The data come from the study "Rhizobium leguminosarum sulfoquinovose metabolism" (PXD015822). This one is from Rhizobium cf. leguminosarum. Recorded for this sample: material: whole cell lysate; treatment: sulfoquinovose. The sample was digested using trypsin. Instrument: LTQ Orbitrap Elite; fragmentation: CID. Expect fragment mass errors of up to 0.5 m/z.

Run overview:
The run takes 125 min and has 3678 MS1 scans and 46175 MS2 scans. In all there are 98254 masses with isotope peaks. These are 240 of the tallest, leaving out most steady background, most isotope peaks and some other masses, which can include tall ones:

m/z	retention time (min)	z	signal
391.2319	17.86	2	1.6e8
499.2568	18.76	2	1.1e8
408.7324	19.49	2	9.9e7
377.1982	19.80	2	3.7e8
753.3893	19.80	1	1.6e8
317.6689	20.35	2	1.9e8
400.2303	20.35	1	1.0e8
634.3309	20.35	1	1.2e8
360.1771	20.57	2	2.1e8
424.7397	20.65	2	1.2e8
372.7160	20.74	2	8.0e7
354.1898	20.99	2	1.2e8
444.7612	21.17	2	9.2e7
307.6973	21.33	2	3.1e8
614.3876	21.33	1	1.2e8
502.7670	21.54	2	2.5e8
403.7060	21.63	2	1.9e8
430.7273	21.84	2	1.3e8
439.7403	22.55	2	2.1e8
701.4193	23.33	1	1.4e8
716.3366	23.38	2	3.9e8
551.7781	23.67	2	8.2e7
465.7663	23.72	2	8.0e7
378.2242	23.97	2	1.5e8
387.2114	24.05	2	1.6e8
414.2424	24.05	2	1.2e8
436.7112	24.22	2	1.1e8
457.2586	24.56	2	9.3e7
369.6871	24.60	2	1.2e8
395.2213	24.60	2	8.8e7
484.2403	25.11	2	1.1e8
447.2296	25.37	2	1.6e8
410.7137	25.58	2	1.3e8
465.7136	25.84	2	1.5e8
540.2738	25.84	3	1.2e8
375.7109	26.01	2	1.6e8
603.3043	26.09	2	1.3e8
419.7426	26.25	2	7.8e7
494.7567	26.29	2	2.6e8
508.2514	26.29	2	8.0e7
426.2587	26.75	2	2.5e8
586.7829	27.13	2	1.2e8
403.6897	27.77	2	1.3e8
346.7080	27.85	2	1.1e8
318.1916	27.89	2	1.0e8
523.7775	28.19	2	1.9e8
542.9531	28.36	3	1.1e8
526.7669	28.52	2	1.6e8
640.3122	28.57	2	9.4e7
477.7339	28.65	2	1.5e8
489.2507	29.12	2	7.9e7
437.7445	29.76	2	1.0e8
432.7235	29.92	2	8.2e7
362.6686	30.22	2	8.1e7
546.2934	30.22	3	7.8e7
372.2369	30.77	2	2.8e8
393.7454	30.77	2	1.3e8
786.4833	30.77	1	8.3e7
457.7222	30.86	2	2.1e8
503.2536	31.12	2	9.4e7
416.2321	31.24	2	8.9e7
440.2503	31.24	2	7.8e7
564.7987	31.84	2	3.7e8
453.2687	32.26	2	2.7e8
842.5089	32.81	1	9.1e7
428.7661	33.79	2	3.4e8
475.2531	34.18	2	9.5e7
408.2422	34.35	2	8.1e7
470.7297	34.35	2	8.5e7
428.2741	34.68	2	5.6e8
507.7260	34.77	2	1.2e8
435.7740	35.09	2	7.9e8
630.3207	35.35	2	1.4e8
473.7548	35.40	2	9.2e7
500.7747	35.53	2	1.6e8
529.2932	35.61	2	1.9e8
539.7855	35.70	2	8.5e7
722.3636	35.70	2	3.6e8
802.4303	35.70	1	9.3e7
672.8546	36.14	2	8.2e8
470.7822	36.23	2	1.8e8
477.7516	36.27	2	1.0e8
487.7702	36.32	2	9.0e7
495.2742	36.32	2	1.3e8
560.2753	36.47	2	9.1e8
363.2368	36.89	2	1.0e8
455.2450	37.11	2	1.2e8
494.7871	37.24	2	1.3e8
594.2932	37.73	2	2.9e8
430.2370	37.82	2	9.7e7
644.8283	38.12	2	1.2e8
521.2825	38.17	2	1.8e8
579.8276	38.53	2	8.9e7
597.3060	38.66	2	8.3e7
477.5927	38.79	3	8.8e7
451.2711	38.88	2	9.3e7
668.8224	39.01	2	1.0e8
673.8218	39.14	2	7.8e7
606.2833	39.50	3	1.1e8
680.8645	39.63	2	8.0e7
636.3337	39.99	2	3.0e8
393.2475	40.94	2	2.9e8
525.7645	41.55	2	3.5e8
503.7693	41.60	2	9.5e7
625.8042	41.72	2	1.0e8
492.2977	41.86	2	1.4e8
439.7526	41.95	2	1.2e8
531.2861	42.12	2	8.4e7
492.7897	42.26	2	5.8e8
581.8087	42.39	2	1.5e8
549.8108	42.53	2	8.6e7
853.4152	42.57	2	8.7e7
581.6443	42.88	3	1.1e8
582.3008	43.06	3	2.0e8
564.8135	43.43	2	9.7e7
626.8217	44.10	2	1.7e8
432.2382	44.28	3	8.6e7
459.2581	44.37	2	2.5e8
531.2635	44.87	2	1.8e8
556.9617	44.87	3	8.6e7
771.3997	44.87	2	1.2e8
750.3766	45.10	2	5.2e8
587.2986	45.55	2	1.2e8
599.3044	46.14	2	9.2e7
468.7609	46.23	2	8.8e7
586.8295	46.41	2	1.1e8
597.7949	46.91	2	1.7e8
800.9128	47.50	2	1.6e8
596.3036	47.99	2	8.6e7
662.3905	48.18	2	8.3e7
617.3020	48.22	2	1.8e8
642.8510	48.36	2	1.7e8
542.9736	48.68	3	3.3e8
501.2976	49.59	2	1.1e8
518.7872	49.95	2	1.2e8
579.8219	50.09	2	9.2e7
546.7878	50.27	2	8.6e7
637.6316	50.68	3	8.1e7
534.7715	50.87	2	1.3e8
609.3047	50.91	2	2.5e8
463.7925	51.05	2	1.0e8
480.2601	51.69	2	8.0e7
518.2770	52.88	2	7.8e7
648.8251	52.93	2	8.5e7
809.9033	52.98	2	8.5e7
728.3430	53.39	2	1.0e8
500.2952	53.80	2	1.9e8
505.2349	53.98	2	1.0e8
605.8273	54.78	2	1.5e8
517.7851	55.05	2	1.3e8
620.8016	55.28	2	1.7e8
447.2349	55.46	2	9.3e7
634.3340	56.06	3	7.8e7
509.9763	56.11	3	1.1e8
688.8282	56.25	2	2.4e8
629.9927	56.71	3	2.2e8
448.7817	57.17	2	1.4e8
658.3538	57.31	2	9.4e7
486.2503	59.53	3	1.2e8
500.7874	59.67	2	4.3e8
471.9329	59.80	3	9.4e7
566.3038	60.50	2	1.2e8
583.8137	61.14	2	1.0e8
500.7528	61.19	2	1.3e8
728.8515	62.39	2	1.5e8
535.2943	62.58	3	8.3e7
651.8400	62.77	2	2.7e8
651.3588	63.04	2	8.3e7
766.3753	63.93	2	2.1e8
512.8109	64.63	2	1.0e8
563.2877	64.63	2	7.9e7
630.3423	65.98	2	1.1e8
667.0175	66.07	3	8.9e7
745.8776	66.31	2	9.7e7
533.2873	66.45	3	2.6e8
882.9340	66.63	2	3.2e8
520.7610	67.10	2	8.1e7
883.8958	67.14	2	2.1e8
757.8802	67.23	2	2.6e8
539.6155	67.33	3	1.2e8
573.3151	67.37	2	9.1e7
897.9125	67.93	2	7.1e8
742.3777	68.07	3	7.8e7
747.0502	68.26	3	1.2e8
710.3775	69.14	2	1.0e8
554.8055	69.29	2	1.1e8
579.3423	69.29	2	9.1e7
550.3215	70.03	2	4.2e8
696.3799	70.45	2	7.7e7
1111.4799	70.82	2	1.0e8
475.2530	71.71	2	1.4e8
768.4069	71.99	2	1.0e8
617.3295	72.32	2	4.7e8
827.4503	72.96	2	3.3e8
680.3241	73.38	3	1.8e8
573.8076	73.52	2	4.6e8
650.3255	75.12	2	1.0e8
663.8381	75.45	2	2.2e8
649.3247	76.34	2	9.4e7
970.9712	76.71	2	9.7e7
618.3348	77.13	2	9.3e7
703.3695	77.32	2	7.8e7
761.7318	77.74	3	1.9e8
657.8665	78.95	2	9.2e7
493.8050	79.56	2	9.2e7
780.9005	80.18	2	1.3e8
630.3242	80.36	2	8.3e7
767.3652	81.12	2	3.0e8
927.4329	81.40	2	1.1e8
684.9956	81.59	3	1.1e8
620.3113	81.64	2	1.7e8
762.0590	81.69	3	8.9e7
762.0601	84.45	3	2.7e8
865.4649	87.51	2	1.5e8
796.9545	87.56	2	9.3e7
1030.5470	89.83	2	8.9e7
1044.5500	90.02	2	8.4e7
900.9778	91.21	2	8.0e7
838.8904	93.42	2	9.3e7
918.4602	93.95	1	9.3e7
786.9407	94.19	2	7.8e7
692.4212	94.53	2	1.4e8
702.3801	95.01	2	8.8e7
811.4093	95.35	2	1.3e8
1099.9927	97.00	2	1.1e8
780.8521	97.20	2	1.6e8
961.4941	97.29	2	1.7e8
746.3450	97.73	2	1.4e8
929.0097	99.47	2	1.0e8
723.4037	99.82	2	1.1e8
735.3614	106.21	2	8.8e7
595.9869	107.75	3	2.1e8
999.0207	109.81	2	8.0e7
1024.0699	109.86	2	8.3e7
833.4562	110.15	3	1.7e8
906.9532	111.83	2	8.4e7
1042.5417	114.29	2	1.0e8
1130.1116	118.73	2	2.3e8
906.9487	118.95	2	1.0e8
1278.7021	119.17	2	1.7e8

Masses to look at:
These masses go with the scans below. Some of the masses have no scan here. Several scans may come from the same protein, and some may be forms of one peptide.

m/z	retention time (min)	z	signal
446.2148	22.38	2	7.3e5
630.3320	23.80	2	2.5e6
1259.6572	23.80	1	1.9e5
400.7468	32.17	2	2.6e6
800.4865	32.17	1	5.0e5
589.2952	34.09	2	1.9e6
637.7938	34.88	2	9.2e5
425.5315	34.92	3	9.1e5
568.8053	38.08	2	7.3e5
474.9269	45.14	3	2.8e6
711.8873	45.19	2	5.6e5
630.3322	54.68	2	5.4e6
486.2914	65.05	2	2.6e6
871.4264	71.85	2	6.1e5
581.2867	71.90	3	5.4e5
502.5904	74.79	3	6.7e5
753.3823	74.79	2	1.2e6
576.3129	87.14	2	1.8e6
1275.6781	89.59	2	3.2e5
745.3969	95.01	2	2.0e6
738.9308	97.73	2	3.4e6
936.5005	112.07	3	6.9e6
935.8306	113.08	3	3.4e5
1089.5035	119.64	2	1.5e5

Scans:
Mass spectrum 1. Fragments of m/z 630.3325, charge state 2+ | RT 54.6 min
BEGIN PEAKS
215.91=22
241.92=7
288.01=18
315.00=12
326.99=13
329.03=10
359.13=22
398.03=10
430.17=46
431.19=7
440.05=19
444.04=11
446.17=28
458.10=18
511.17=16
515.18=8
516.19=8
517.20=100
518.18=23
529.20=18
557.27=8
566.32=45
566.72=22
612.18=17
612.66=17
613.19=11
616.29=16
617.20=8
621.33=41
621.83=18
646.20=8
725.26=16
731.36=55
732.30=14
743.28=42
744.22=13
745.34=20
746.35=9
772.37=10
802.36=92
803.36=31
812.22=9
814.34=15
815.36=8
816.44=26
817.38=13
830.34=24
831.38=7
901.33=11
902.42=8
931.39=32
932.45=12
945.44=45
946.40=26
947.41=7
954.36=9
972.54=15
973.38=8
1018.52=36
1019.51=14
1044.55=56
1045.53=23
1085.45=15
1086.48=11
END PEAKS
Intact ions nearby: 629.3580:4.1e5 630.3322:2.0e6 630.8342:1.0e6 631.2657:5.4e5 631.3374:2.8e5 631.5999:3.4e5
Assignment: GALSEADVSAALR, confident
Fragment assignments: y2 at 288.01, y3 at 359.13, y4 at 430.17, y5 at 517.20, y6 at 616.29, y7 at 731.36, y8 at 802.36, y9 at 931.39, y10 at 1018.52, y11²⁺ at 566.32, b4 at 329.03, b5 at 458.10, b6 at 529.20, b8 at 743.28, b9 at 830.34, b10 at 901.33, b11 at 972.54, b12 at 1085.45, b5-H2O at 440.05, b6-H2O at 511.17, b8-H2O at 725.26, b9-H2O at 812.22, b11-H2O at 954.36, precursor-H2O²⁺ at 621.33, y4 13C at 431.19, y5 13C at 518.18, y6 13C at 617.20, y7 13C at 732.30, b8 13C at 744.22, y8 13C at 803.36, b9 13C at 831.38, b10 13C at 902.42, y9 13C at 932.45, b11 13C at 973.38, y10 13C at 1019.51, b12 13C at 1086.48

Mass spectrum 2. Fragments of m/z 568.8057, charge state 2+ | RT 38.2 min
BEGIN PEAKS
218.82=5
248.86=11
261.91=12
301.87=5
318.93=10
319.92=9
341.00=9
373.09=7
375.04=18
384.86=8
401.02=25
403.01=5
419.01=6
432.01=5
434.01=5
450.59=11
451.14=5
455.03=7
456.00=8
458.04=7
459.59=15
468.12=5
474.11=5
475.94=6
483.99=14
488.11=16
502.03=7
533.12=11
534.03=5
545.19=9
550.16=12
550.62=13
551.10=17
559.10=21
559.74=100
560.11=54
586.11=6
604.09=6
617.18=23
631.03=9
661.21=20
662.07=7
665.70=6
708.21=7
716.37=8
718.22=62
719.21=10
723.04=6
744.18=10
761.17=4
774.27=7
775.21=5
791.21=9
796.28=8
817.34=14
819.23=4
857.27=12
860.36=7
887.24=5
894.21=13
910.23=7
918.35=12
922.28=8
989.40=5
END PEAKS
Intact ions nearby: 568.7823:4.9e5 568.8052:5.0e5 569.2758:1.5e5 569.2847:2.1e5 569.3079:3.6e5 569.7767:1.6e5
Assignment: FATVGGATLGSR, confident
Fragment assignments: y2 at 261.91, y3 at 318.93, y4 at 432.01, y7 at 661.21, y8 at 718.22, y9 at 817.34, y10 at 918.35, y10²⁺ at 459.59, y11 at 989.40, b4 at 419.01, b4-H2O at 401.02, b5-H2O at 458.04, b10-H2O at 857.27, y5 or b6 at 533.12, precursor-H2O²⁺ at 559.74, y7 13C at 662.07, y8 13C at 719.21

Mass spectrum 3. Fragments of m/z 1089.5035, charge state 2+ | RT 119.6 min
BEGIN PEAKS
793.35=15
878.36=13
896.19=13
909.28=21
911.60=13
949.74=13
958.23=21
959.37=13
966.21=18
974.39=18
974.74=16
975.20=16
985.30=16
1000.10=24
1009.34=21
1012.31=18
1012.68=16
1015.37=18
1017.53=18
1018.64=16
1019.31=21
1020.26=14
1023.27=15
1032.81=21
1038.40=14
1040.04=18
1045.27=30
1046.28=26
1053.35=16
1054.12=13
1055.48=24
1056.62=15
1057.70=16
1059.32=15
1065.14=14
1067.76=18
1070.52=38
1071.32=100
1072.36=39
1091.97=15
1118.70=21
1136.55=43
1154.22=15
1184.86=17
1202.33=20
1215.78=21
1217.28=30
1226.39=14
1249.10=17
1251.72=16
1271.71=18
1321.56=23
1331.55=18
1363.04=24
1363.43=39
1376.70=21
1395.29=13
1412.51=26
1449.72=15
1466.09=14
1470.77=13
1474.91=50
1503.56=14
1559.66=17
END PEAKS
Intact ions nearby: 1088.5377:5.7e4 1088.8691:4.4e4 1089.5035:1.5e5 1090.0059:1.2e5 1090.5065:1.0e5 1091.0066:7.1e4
Assignment: not identified

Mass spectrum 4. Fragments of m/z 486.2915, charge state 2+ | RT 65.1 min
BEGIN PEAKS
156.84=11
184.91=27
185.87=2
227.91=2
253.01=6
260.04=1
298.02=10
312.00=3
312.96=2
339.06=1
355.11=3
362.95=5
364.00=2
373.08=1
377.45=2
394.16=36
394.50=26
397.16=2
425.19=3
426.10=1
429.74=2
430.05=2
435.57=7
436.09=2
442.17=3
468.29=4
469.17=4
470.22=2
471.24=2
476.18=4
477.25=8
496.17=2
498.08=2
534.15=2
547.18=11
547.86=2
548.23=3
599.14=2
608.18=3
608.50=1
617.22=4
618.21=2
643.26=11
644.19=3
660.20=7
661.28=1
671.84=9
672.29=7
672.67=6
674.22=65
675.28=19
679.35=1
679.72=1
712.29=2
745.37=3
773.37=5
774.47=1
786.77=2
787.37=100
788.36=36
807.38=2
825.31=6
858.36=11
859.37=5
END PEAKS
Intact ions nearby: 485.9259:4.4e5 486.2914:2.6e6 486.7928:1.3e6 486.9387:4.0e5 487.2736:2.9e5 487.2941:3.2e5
Assignment: LAIGEDLLK, confident
Fragment assignments: y5 at 617.22, y6 at 674.22, y7 at 787.37, y7²⁺ at 394.16, y8 at 858.36, b2 at 184.91, b3 at 298.02, b6 at 599.14, b7 at 712.29, b8 at 825.31, precursor-H2O²⁺ at 477.25, y6 13C at 675.28, y7 13C at 788.36, y8 13C at 859.37

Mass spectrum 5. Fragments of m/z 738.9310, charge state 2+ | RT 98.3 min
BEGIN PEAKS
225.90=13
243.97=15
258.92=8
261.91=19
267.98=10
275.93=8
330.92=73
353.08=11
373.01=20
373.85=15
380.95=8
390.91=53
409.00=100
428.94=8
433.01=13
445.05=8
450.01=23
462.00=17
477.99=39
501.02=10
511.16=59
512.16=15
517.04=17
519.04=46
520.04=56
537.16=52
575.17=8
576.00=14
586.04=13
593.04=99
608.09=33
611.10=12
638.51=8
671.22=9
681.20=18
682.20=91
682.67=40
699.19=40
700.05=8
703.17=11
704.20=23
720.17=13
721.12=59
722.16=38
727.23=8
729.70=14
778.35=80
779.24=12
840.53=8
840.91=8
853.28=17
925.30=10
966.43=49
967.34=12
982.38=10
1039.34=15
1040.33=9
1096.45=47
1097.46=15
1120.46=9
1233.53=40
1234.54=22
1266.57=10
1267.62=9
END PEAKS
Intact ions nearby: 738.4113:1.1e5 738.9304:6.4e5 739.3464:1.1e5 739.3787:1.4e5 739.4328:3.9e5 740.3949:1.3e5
Assignment: LPGLGGGFPGLPGLPK, confident
Fragment assignments: y2 at 243.97, y5 at 511.16, y8 at 778.35, y9 at 925.30, y10 at 982.38, y11 at 1039.34, y11²⁺ at 520.04, y12 at 1096.45, y14 at 1266.57, y15²⁺ at 682.20, b3 at 267.98, b8 at 699.19, b10 at 853.28, b11 at 966.43, b13 at 1120.46, b14 at 1233.53, a4 at 353.08, a8 at 671.22, y7 or b8-H2O at 681.20, precursor-H2O²⁺ at 729.70, y5 13C at 512.16, b8 13C at 700.05, y8 13C at 779.24, b11 13C at 967.34, y11 13C at 1040.33, y12 13C at 1097.46, b14 13C at 1234.54, y14 13C at 1267.62

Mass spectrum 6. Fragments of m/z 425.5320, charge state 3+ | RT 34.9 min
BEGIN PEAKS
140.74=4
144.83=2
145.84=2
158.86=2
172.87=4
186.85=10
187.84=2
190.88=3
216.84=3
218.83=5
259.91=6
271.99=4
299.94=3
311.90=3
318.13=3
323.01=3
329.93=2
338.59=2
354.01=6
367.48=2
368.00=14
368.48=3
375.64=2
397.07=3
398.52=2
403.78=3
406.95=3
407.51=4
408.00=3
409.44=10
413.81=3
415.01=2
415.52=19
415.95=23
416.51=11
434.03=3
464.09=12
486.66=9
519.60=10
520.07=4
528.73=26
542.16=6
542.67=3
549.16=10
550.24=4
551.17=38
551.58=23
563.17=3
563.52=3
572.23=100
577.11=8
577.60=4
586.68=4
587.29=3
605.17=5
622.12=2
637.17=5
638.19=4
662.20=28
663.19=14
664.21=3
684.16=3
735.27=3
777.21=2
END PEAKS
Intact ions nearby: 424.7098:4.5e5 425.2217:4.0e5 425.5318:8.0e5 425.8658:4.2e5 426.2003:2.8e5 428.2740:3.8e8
Assignment: MSELEEFHPR, confident
Fragment assignments: y3 at 409.44, y7²⁺ at 464.09, y8²⁺ at 528.73, y9²⁺ at 572.23, b9²⁺ at 551.17

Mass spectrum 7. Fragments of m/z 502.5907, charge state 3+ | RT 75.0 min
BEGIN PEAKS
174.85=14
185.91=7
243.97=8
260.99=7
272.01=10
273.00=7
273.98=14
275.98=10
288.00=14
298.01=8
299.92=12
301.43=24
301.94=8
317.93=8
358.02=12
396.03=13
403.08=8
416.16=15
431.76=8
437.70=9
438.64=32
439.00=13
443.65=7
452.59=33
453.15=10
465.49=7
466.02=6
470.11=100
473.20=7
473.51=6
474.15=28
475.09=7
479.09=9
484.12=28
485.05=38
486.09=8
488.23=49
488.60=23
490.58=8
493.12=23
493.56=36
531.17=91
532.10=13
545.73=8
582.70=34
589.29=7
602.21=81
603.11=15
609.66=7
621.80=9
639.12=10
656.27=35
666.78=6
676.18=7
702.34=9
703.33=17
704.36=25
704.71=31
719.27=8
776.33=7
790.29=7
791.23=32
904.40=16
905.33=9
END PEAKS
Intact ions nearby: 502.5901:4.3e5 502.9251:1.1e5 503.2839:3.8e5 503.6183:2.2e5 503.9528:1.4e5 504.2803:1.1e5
Assignment: GKFDLDDLADQLR, confident
Fragment assignments: y2 at 288.00, y3 at 416.16, y4 at 531.17, y5 at 602.21, y6²⁺ at 358.02, y8²⁺ at 473.20, b2 at 185.91, b6 at 676.18, b7 at 791.23, b7²⁺ at 396.03, b8 at 904.40, b8²⁺ at 452.59, b9²⁺ at 488.23, b10²⁺ at 545.73, b11²⁺ at 609.66, b8-H2O²⁺ at 443.65, b9-H2O²⁺ at 479.09, y4 13C at 532.10, y5 13C at 603.11, b8 13C at 905.33

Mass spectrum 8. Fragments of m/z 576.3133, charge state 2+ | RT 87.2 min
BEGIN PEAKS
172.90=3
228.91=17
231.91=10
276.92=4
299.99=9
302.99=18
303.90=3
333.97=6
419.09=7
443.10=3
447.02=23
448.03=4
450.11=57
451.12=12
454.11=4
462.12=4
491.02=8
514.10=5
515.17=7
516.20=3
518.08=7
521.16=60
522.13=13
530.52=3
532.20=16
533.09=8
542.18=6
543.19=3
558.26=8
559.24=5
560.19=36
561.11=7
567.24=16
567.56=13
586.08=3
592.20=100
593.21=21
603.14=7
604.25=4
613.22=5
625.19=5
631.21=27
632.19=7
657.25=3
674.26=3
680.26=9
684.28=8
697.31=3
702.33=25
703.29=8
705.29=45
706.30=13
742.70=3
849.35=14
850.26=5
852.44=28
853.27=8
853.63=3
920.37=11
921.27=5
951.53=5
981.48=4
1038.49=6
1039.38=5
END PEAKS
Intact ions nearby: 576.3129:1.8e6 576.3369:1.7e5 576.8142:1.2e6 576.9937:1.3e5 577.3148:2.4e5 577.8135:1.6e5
Assignment: LGEFLAAFAGR, likely; or IGEFLAAFAGR, unlikely
The I/L forms fit the peaks equally well.
Fragment assignments (first sequence): y2 at 231.91, y3 at 302.99, y4 at 450.11, y5 at 521.16, y6 at 592.20, y7 at 705.29, y8 at 852.44, y9 at 981.48, y10 at 1038.49, b3 at 299.99, b4 at 447.02, b5 at 560.19, b6 at 631.21, b7 at 702.33, b8 at 849.35, b9 at 920.37, b5-H2O at 542.18, b6-H2O at 613.22, b7-H2O at 684.28, a4 at 419.09, a5 at 532.20, a7 at 674.26, precursor-H2O²⁺ at 567.24, b4 13C at 448.03, y4 13C at 451.12, y5 13C at 522.13, b5-H2O 13C at 543.19, b5 13C at 561.11, y6 13C at 593.21, b6 13C at 632.19, b7 13C at 703.29, y7 13C at 706.30, b8 13C at 850.26, y8 13C at 853.27, b9 13C at 921.27, y10 13C at 1039.38

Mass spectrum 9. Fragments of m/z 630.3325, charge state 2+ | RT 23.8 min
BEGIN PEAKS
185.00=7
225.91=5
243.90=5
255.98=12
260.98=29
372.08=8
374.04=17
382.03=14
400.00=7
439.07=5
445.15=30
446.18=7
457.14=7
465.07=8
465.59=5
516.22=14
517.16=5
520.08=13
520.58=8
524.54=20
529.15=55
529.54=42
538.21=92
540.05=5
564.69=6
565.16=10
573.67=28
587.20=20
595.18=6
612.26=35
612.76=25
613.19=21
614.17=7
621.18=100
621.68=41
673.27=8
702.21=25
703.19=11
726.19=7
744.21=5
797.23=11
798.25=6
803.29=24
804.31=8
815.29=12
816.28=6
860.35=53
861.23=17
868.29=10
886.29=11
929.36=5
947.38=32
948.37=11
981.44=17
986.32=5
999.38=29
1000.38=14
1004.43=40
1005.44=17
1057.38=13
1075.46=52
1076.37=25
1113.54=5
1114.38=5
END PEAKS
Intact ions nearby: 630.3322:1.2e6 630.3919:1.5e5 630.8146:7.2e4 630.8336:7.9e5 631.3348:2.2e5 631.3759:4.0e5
Assignment: IAAGSGTDAAAINK, confident
Fragment assignments: y2 at 260.98, y3 at 374.04, y4 at 445.15, y5 at 516.22, y6 at 587.20, y7 at 702.21, y8 at 803.29, y9 at 860.35, y10 at 947.38, y11 at 1004.43, y12 at 1075.46, y12²⁺ at 538.21, y13²⁺ at 573.67, b2 at 185.00, b3 at 255.98, b5 at 400.00, b6 at 457.14, b8 at 673.27, b9 at 744.21, b10 at 815.29, b11 at 886.29, b12 at 999.38, b13 at 1113.54, y10-H2O at 929.36, y10-H2O²⁺ at 465.07, y11-H2O at 986.32, y12-H2O at 1057.38, y12-H2O²⁺ at 529.15, y13-H2O²⁺ at 564.69, b5-H2O at 382.03, b6-H2O at 439.07, b7-H2O at 540.05, b9-H2O at 726.19, b10-H2O at 797.23, b11-H2O at 868.29, b12-H2O at 981.44, a5 at 372.08, precursor-H2O²⁺ at 621.18, y4 13C at 446.18, y5 13C at 517.16, y7 13C at 703.19, y8 13C at 804.31, b10 13C at 816.28, y9 13C at 861.23, y10 13C at 948.37, b12 13C at 1000.38, y11 13C at 1005.44, y12 13C at 1076.37

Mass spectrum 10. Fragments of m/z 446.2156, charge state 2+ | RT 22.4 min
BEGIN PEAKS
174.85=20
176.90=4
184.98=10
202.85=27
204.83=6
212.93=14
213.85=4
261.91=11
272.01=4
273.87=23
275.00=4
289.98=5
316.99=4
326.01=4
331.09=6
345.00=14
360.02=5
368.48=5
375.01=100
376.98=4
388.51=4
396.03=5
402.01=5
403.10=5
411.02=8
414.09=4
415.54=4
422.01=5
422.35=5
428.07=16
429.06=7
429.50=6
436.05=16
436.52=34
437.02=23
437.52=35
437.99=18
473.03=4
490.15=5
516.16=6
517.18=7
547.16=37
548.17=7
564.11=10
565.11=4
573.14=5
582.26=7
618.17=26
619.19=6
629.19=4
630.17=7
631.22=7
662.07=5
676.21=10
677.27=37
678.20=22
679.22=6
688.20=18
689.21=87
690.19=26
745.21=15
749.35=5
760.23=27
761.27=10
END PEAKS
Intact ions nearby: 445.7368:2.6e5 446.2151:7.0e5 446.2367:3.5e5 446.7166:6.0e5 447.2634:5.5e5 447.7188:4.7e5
Assignment: MAAAGLDDK, confident
Fragment assignments: y2 at 261.91, y3 at 376.98, y4 at 490.15, y5 at 547.16, y6 at 618.17, y7 at 689.21, y8 at 760.23, b2 at 202.85, b4 at 345.00, b5 at 402.01, b7 at 630.17, b8 at 745.21, y3-NH3 at 360.02, b2-H2O at 184.98, a2 at 174.85, a4 at 316.99, b3 or y5²⁺ at 273.87, precursor-H2O²⁺ at 437.52, y5 13C at 548.17, y6 13C at 619.19, y7 13C at 690.19, y8 13C at 761.27

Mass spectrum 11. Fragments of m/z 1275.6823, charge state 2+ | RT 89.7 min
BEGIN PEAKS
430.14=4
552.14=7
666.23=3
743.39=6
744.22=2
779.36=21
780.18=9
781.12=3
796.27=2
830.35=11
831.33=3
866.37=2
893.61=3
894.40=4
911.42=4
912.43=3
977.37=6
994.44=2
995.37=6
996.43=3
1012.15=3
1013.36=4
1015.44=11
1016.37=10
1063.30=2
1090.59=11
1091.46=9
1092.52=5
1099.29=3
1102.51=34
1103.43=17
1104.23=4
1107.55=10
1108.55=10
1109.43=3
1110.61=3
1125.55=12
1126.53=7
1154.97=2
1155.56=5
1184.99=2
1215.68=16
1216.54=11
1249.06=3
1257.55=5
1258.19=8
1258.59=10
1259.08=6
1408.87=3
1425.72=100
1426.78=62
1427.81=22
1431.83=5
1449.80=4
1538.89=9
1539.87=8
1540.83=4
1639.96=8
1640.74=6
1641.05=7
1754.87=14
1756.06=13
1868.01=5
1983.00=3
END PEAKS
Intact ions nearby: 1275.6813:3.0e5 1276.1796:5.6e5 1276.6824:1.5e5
Assignment: QLGAQANIDTLPIISGQSPTDIAAR, confident
Fragment assignments: y4 at 430.14, y7 at 743.39, y8 at 830.35, y10 at 1015.44, y11 at 1102.51, y12 at 1215.68, y14 at 1425.72, y15 at 1538.89, y16 at 1639.96, y17 at 1754.87, y18 at 1868.01, b8 at 796.27, b9 at 911.42, b11 at 1125.55, b6-NH3 at 552.14, b7-NH3 at 666.23, b8-NH3 at 779.36, b9-NH3 at 894.40, b10-H2O at 994.44, b10-NH3 at 995.37, b11-H2O at 1107.55, b11-NH3 at 1108.55, b14-NH3 at 1431.83, y7 13C at 744.22, b8-NH3 13C at 780.18, y8 13C at 831.33, b10-NH3 13C at 996.43, y11 13C at 1103.43, b11-NH3 13C at 1109.43, y12 13C at 1216.54, y14 13C at 1426.78, y15 13C at 1539.87, y17 13C at 1756.06

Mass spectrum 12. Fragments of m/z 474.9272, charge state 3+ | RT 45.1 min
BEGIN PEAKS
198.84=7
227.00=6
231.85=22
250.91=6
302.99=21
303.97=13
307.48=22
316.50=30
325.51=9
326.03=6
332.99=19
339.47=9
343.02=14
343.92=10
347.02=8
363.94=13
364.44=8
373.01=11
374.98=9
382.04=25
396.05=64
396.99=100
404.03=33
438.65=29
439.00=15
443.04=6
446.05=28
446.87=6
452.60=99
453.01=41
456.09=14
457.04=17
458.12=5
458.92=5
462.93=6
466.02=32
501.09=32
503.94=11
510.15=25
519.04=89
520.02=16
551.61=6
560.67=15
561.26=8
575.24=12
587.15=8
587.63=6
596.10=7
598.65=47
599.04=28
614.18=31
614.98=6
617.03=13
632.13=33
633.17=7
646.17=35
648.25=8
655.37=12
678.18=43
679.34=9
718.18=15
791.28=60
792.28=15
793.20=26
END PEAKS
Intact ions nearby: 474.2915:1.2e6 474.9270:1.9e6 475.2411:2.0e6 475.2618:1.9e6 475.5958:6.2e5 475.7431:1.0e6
Assignment: LGGHDVVILDTAGR, confident
Fragment assignments: y2 at 231.85, y3 at 302.99, y4 at 404.03, y5 at 519.04, y6 at 632.13, y6²⁺ at 316.50, y7²⁺ at 373.01, y11²⁺ at 598.65, y13²⁺ at 655.37, b7 at 678.18, b7²⁺ at 339.47, b8 at 791.28, b8²⁺ at 396.05, b9²⁺ at 452.60, b10²⁺ at 510.15, b11²⁺ at 560.67, b12²⁺ at 596.10, b4-H2O at 347.02, b11-H2O²⁺ at 551.61, b12-H2O²⁺ at 587.15, b10-H2O²⁺ or y5-H2O at 501.09, y5 13C at 520.02, y6 13C at 633.17, b7 13C at 679.34, b8 13C at 792.28

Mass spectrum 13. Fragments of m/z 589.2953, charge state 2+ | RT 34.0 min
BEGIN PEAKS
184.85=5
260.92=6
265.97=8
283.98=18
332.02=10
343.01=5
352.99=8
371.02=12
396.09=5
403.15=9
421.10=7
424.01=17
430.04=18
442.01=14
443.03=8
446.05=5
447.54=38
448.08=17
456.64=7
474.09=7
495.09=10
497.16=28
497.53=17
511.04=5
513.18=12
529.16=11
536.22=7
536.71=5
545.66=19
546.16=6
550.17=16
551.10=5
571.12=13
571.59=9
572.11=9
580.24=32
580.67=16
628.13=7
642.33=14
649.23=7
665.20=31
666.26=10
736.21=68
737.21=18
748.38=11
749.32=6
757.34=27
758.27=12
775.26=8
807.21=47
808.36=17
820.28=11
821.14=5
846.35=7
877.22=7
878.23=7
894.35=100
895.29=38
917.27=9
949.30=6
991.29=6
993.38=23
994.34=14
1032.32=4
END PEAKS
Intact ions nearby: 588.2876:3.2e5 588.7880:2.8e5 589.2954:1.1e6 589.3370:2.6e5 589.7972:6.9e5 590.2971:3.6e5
Assignment: SPVSAADFAANK, confident
Fragment assignments: y2 at 260.92, y3 at 332.02, y4 at 403.15, y5 at 550.17, y6 at 665.20, y7 at 736.21, y8 at 807.21, y9 at 894.35, y9²⁺ at 447.54, y10 at 993.38, y10²⁺ at 497.16, y11²⁺ at 545.66, b2 at 184.85, b3 at 283.98, b4 at 371.02, b5 at 442.01, b6 at 513.18, b7 at 628.13, b8 at 775.26, b9 at 846.35, b10 at 917.27, y9-NH3 at 877.22, b3-H2O at 265.97, b4-H2O at 352.99, b5-H2O at 424.01, b6-H2O at 495.09, a4 at 343.01, precursor-H2O²⁺ at 580.24, y5 13C at 551.10, y6 13C at 666.26, y7 13C at 737.21, y8 13C at 808.36, y9 13C at 895.29, y10 13C at 994.34

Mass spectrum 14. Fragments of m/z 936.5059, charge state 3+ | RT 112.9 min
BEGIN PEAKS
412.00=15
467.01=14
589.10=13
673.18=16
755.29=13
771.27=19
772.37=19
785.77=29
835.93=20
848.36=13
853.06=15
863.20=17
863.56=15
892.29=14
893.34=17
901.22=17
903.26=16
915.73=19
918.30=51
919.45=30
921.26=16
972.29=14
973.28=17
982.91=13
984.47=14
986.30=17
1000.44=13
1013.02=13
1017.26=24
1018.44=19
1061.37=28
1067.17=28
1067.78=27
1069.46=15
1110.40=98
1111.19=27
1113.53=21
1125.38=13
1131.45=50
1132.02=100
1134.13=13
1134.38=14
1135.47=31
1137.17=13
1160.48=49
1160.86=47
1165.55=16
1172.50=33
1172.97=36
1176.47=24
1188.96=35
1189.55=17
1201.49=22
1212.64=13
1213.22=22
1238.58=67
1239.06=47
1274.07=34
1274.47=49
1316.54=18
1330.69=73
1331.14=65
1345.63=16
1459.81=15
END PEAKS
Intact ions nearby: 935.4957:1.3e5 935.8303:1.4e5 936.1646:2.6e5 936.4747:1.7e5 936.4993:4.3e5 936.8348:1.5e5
Assignment: GRPVAGVLYAPALEEFYEAVEGGVALK at M+2, probable
Fragment assignments: y11 at 1135.47, y14²⁺ at 771.27, y16²⁺ at 863.20, b10 at 984.47, b16²⁺ at 835.93, b20²⁺ at 1067.17, b21²⁺ at 1132.02, b22²⁺ at 1160.48, b23²⁺ at 1188.96, b24²⁺ at 1238.58, b25²⁺ at 1274.07, b26²⁺ at 1330.69

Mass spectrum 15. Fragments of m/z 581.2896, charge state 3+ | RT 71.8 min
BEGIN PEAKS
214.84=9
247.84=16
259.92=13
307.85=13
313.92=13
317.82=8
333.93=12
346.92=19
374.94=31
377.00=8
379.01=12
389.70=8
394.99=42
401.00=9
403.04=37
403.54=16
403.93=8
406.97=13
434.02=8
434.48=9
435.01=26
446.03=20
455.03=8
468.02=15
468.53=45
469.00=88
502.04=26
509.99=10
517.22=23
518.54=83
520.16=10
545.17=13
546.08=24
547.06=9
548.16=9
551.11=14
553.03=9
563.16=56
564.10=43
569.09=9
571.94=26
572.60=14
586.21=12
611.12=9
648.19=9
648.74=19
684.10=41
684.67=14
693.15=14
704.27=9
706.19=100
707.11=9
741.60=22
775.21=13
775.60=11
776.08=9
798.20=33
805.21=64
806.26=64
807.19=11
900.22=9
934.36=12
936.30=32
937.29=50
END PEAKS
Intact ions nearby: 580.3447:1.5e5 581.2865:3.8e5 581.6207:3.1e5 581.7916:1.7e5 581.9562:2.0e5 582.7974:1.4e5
Assignment: THIDEPLMVEMADIK, confident
Fragment assignments: y2 at 259.92, y3 at 374.94, y4 at 446.03, y6 at 706.19, y7 at 805.21, y7²⁺ at 403.04, y8 at 936.30, y8²⁺ at 468.53, b6 at 693.15, b7 at 806.26, b8 at 937.29, b9²⁺ at 518.54, b11²⁺ at 648.74, b12²⁺ at 684.10, b13²⁺ at 741.60, b14²⁺ at 798.20, y6 13C at 707.11, b7 13C at 807.19

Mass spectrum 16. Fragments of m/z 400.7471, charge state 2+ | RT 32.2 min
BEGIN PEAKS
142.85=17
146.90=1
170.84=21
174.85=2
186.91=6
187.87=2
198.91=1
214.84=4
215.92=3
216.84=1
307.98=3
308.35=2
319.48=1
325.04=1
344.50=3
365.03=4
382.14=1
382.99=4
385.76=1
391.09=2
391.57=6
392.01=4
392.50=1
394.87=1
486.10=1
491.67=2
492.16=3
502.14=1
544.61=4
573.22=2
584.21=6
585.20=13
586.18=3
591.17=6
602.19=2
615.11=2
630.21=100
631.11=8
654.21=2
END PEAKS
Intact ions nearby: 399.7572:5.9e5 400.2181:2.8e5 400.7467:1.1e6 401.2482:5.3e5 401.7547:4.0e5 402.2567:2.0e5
Assignment: AVGAEILK, confident
Fragment assignments: y6 at 630.21, b2 at 170.84, a2 at 142.85, precursor-H2O²⁺ at 391.57, y6 13C at 631.11

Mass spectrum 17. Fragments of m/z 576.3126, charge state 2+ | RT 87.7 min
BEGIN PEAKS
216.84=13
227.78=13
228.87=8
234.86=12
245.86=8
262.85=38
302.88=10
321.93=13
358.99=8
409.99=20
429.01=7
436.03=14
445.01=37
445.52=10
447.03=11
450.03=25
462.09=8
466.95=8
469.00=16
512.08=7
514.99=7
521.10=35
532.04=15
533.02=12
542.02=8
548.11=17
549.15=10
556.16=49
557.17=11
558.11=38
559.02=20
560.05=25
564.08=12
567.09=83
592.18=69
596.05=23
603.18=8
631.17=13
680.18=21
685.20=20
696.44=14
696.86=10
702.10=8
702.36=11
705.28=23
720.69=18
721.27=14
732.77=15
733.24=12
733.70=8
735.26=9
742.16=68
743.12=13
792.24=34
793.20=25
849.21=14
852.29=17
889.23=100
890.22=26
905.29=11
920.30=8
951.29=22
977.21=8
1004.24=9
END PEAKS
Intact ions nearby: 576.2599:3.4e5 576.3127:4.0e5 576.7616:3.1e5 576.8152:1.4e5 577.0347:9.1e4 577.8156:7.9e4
Assignment: LGEFLAAFAGR, likely; or IGEFLAAFAGR, unlikely
The I/L forms fit the peaks equally well.
Fragment assignments (first sequence): y3 at 302.88, y4 at 450.03, y5 at 521.10, y6 at 592.18, y7 at 705.28, y8 at 852.29, b4 at 447.03, b6 at 631.17, b7 at 702.36, b8 at 849.21, b9 at 920.30, b4-H2O at 429.01, b5-H2O at 542.02, a6 at 603.18, precursor-H2O²⁺ at 567.09

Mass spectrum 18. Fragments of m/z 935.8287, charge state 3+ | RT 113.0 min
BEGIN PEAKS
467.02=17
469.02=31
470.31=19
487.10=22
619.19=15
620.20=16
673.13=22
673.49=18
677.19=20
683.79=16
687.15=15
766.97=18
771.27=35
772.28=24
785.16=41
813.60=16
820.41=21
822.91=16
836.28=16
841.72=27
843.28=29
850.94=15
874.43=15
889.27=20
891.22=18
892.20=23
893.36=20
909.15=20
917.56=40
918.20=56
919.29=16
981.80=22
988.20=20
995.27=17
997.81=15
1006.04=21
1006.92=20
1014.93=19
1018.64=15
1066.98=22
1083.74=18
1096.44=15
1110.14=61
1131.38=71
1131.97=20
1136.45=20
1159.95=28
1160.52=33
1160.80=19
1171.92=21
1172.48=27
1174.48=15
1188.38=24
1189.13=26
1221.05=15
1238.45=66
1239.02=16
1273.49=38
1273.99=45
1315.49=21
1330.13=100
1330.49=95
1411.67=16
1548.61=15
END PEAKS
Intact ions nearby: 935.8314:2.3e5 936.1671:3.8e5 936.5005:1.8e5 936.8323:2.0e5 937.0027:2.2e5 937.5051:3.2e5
Assignment: GRPVAGVLYAPALEEFYEAVEGGVALK, confident
Fragment assignments: y5 at 487.10, y7 at 673.13, y9 at 843.28, y13 at 1411.67, y14²⁺ at 771.27, b16²⁺ at 836.28, b17²⁺ at 917.56, b18²⁺ at 981.80, b20²⁺ at 1066.98, b21²⁺ at 1131.38, b22²⁺ at 1160.52, b23²⁺ at 1188.38, b24²⁺ at 1238.45, b25²⁺ at 1273.99, b26²⁺ at 1330.13, y5-H2O at 469.02, b7-H2O at 619.19, b7-NH3 at 620.20

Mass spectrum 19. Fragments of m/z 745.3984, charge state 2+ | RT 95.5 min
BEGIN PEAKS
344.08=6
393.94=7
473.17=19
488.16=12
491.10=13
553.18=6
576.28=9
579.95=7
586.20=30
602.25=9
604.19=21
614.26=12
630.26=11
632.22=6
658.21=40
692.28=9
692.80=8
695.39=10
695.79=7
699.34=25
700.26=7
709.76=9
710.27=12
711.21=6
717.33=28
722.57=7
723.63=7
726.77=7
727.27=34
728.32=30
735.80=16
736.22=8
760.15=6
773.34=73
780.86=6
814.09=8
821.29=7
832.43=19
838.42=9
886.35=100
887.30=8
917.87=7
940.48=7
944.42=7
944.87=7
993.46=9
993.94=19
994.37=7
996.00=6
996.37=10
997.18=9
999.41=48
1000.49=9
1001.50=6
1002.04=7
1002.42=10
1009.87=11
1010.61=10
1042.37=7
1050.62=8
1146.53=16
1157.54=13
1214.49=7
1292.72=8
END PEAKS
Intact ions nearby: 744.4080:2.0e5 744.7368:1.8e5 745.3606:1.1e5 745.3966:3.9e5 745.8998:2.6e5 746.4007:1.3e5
Assignment: ETLFIIDPIDGTR, confident
Fragment assignments: y6 at 658.21, y7 at 773.34, y8 at 886.35, y9 at 999.41, y10 at 1146.53, y11²⁺ at 630.26, b3 at 344.08, b4 at 491.10, b5 at 604.19, b6 at 717.33, b7 at 832.43, b9 at 1042.37, b10 at 1157.54, b11 at 1214.49, b4-H2O at 473.17, b5-H2O at 586.20, b6-H2O at 699.34, a5 at 576.28, precursor-H2O²⁺ at 736.22, b6-H2O 13C at 700.26, y8 13C at 887.30, y9 13C at 1000.49

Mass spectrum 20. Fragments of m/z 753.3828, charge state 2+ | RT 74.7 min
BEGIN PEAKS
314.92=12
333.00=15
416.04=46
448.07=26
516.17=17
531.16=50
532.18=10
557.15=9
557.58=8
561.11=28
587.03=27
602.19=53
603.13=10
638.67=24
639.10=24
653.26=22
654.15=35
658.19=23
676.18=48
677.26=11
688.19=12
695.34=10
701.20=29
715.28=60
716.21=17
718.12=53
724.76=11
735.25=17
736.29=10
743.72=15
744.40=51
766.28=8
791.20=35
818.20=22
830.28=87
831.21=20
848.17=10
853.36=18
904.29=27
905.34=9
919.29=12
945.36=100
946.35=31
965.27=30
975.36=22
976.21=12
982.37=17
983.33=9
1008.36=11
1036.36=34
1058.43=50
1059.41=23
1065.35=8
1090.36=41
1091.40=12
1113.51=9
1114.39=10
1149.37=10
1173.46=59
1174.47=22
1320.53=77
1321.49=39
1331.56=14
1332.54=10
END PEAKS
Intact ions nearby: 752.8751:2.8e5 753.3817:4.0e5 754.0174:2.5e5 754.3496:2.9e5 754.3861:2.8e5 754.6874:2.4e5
Same neutral mass as scan 7, in a different charge state and at about the same time. Shared peaks include scan 7's b6, b7, b8, y3, y4 and y5.
Assignment: GKFDLDDLADQLR, confident
Fragment assignments: y3 at 416.04, y4 at 531.16, y5 at 602.19, y6 at 715.28, y7 at 830.28, y8 at 945.36, y9 at 1058.43, y10 at 1173.46, y11 at 1320.53, y12²⁺ at 724.76, b3 at 333.00, b4 at 448.07, b5 at 561.11, b6 at 676.18, b7 at 791.20, b8 at 904.29, b9 at 975.36, b10 at 1090.36, b12 at 1331.56, b6-H2O at 658.19, precursor-H2O²⁺ at 744.40, y4 13C at 532.18, y5 13C at 603.13, b6 13C at 677.26, y6 13C at 716.21, y7 13C at 831.21, b8 13C at 905.34, y8 13C at 946.35, b9 13C at 976.21, y9 13C at 1059.41, b10 13C at 1091.40, y10 13C at 1174.47, y11 13C at 1321.49, b12 13C at 1332.54

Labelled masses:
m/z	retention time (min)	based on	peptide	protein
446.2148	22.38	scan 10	MAAAGLDDK	ffh
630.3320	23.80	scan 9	IAAGSGTDAAAINK	ffh
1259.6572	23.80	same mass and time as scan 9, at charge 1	IAAGSGTDAAAINK	ffh
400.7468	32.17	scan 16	AVGAEILK	ffh
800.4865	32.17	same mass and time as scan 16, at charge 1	AVGAEILK	ffh
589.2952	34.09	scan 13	SPVSAADFAANK	3'(2'),5'-bisphosphate nucleotidase CysQ (A0A179BID9)
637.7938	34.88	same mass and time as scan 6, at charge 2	MSELEEFHPR	ffh
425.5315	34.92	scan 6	MSELEEFHPR	ffh
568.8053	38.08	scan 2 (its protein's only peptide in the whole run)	FATVGGATLGSR	murJ (rests on one peptide)
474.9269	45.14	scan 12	LGGHDVVILDTAGR	ffh
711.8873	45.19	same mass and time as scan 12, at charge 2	LGGHDVVILDTAGR	ffh
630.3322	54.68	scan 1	GALSEADVSAALR	ffh
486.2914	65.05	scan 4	LAIGEDLLK	3'(2'),5'-bisphosphate nucleotidase CysQ (A0A179BID9)
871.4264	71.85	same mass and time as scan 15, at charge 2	THIDEPLMVEMADIK	ffh
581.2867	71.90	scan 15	THIDEPLMVEMADIK	ffh
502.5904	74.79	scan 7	GKFDLDDLADQLR	ffh
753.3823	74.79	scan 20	GKFDLDDLADQLR	ffh
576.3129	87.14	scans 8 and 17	LGEFLAAFAGR (I or L uncertain)	3'(2'),5'-bisphosphate nucleotidase CysQ (A0A179BID9)
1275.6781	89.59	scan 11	QLGAQANIDTLPIISGQSPTDIAAR	ffh
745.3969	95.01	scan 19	ETLFIIDPIDGTR	3'(2'),5'-bisphosphate nucleotidase CysQ (A0A179BID9)
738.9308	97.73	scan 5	LPGLGGGFPGLPGLPK	ffh
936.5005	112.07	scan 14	GRPVAGVLYAPALEEFYEAVEGGVALK at M+2	3'(2'),5'-bisphosphate nucleotidase CysQ (A0A179BID9)
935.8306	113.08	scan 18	GRPVAGVLYAPALEEFYEAVEGGVALK	3'(2'),5'-bisphosphate nucleotidase CysQ (A0A179BID9)
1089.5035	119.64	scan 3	unlabelled	-

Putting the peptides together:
- Scans 1, 5, 6, 7, 9, 10, 11, 12, 15, 16 and 20: 10 peptides of Signal recognition particle protein (ffh, A0A1L3ZET8, Rhizobium leguminosarum). These scans cover residues 47-59, 86-93, 177-201, 208-236, 306-315, 353-365, 390-398, 429-442 and 538-553 of its 555 residues.
- Scans 4, 8, 13, 14, 17, 18 and 19: 5 peptides of 3'(2'),5'-bisphosphate nucleotidase CysQ (A4U53_27460, A0A179BID9, Rhizobium leguminosarum). These scans cover residues 45-56, 86-98, 117-143, 161-169 and 256-266 of its 269 residues.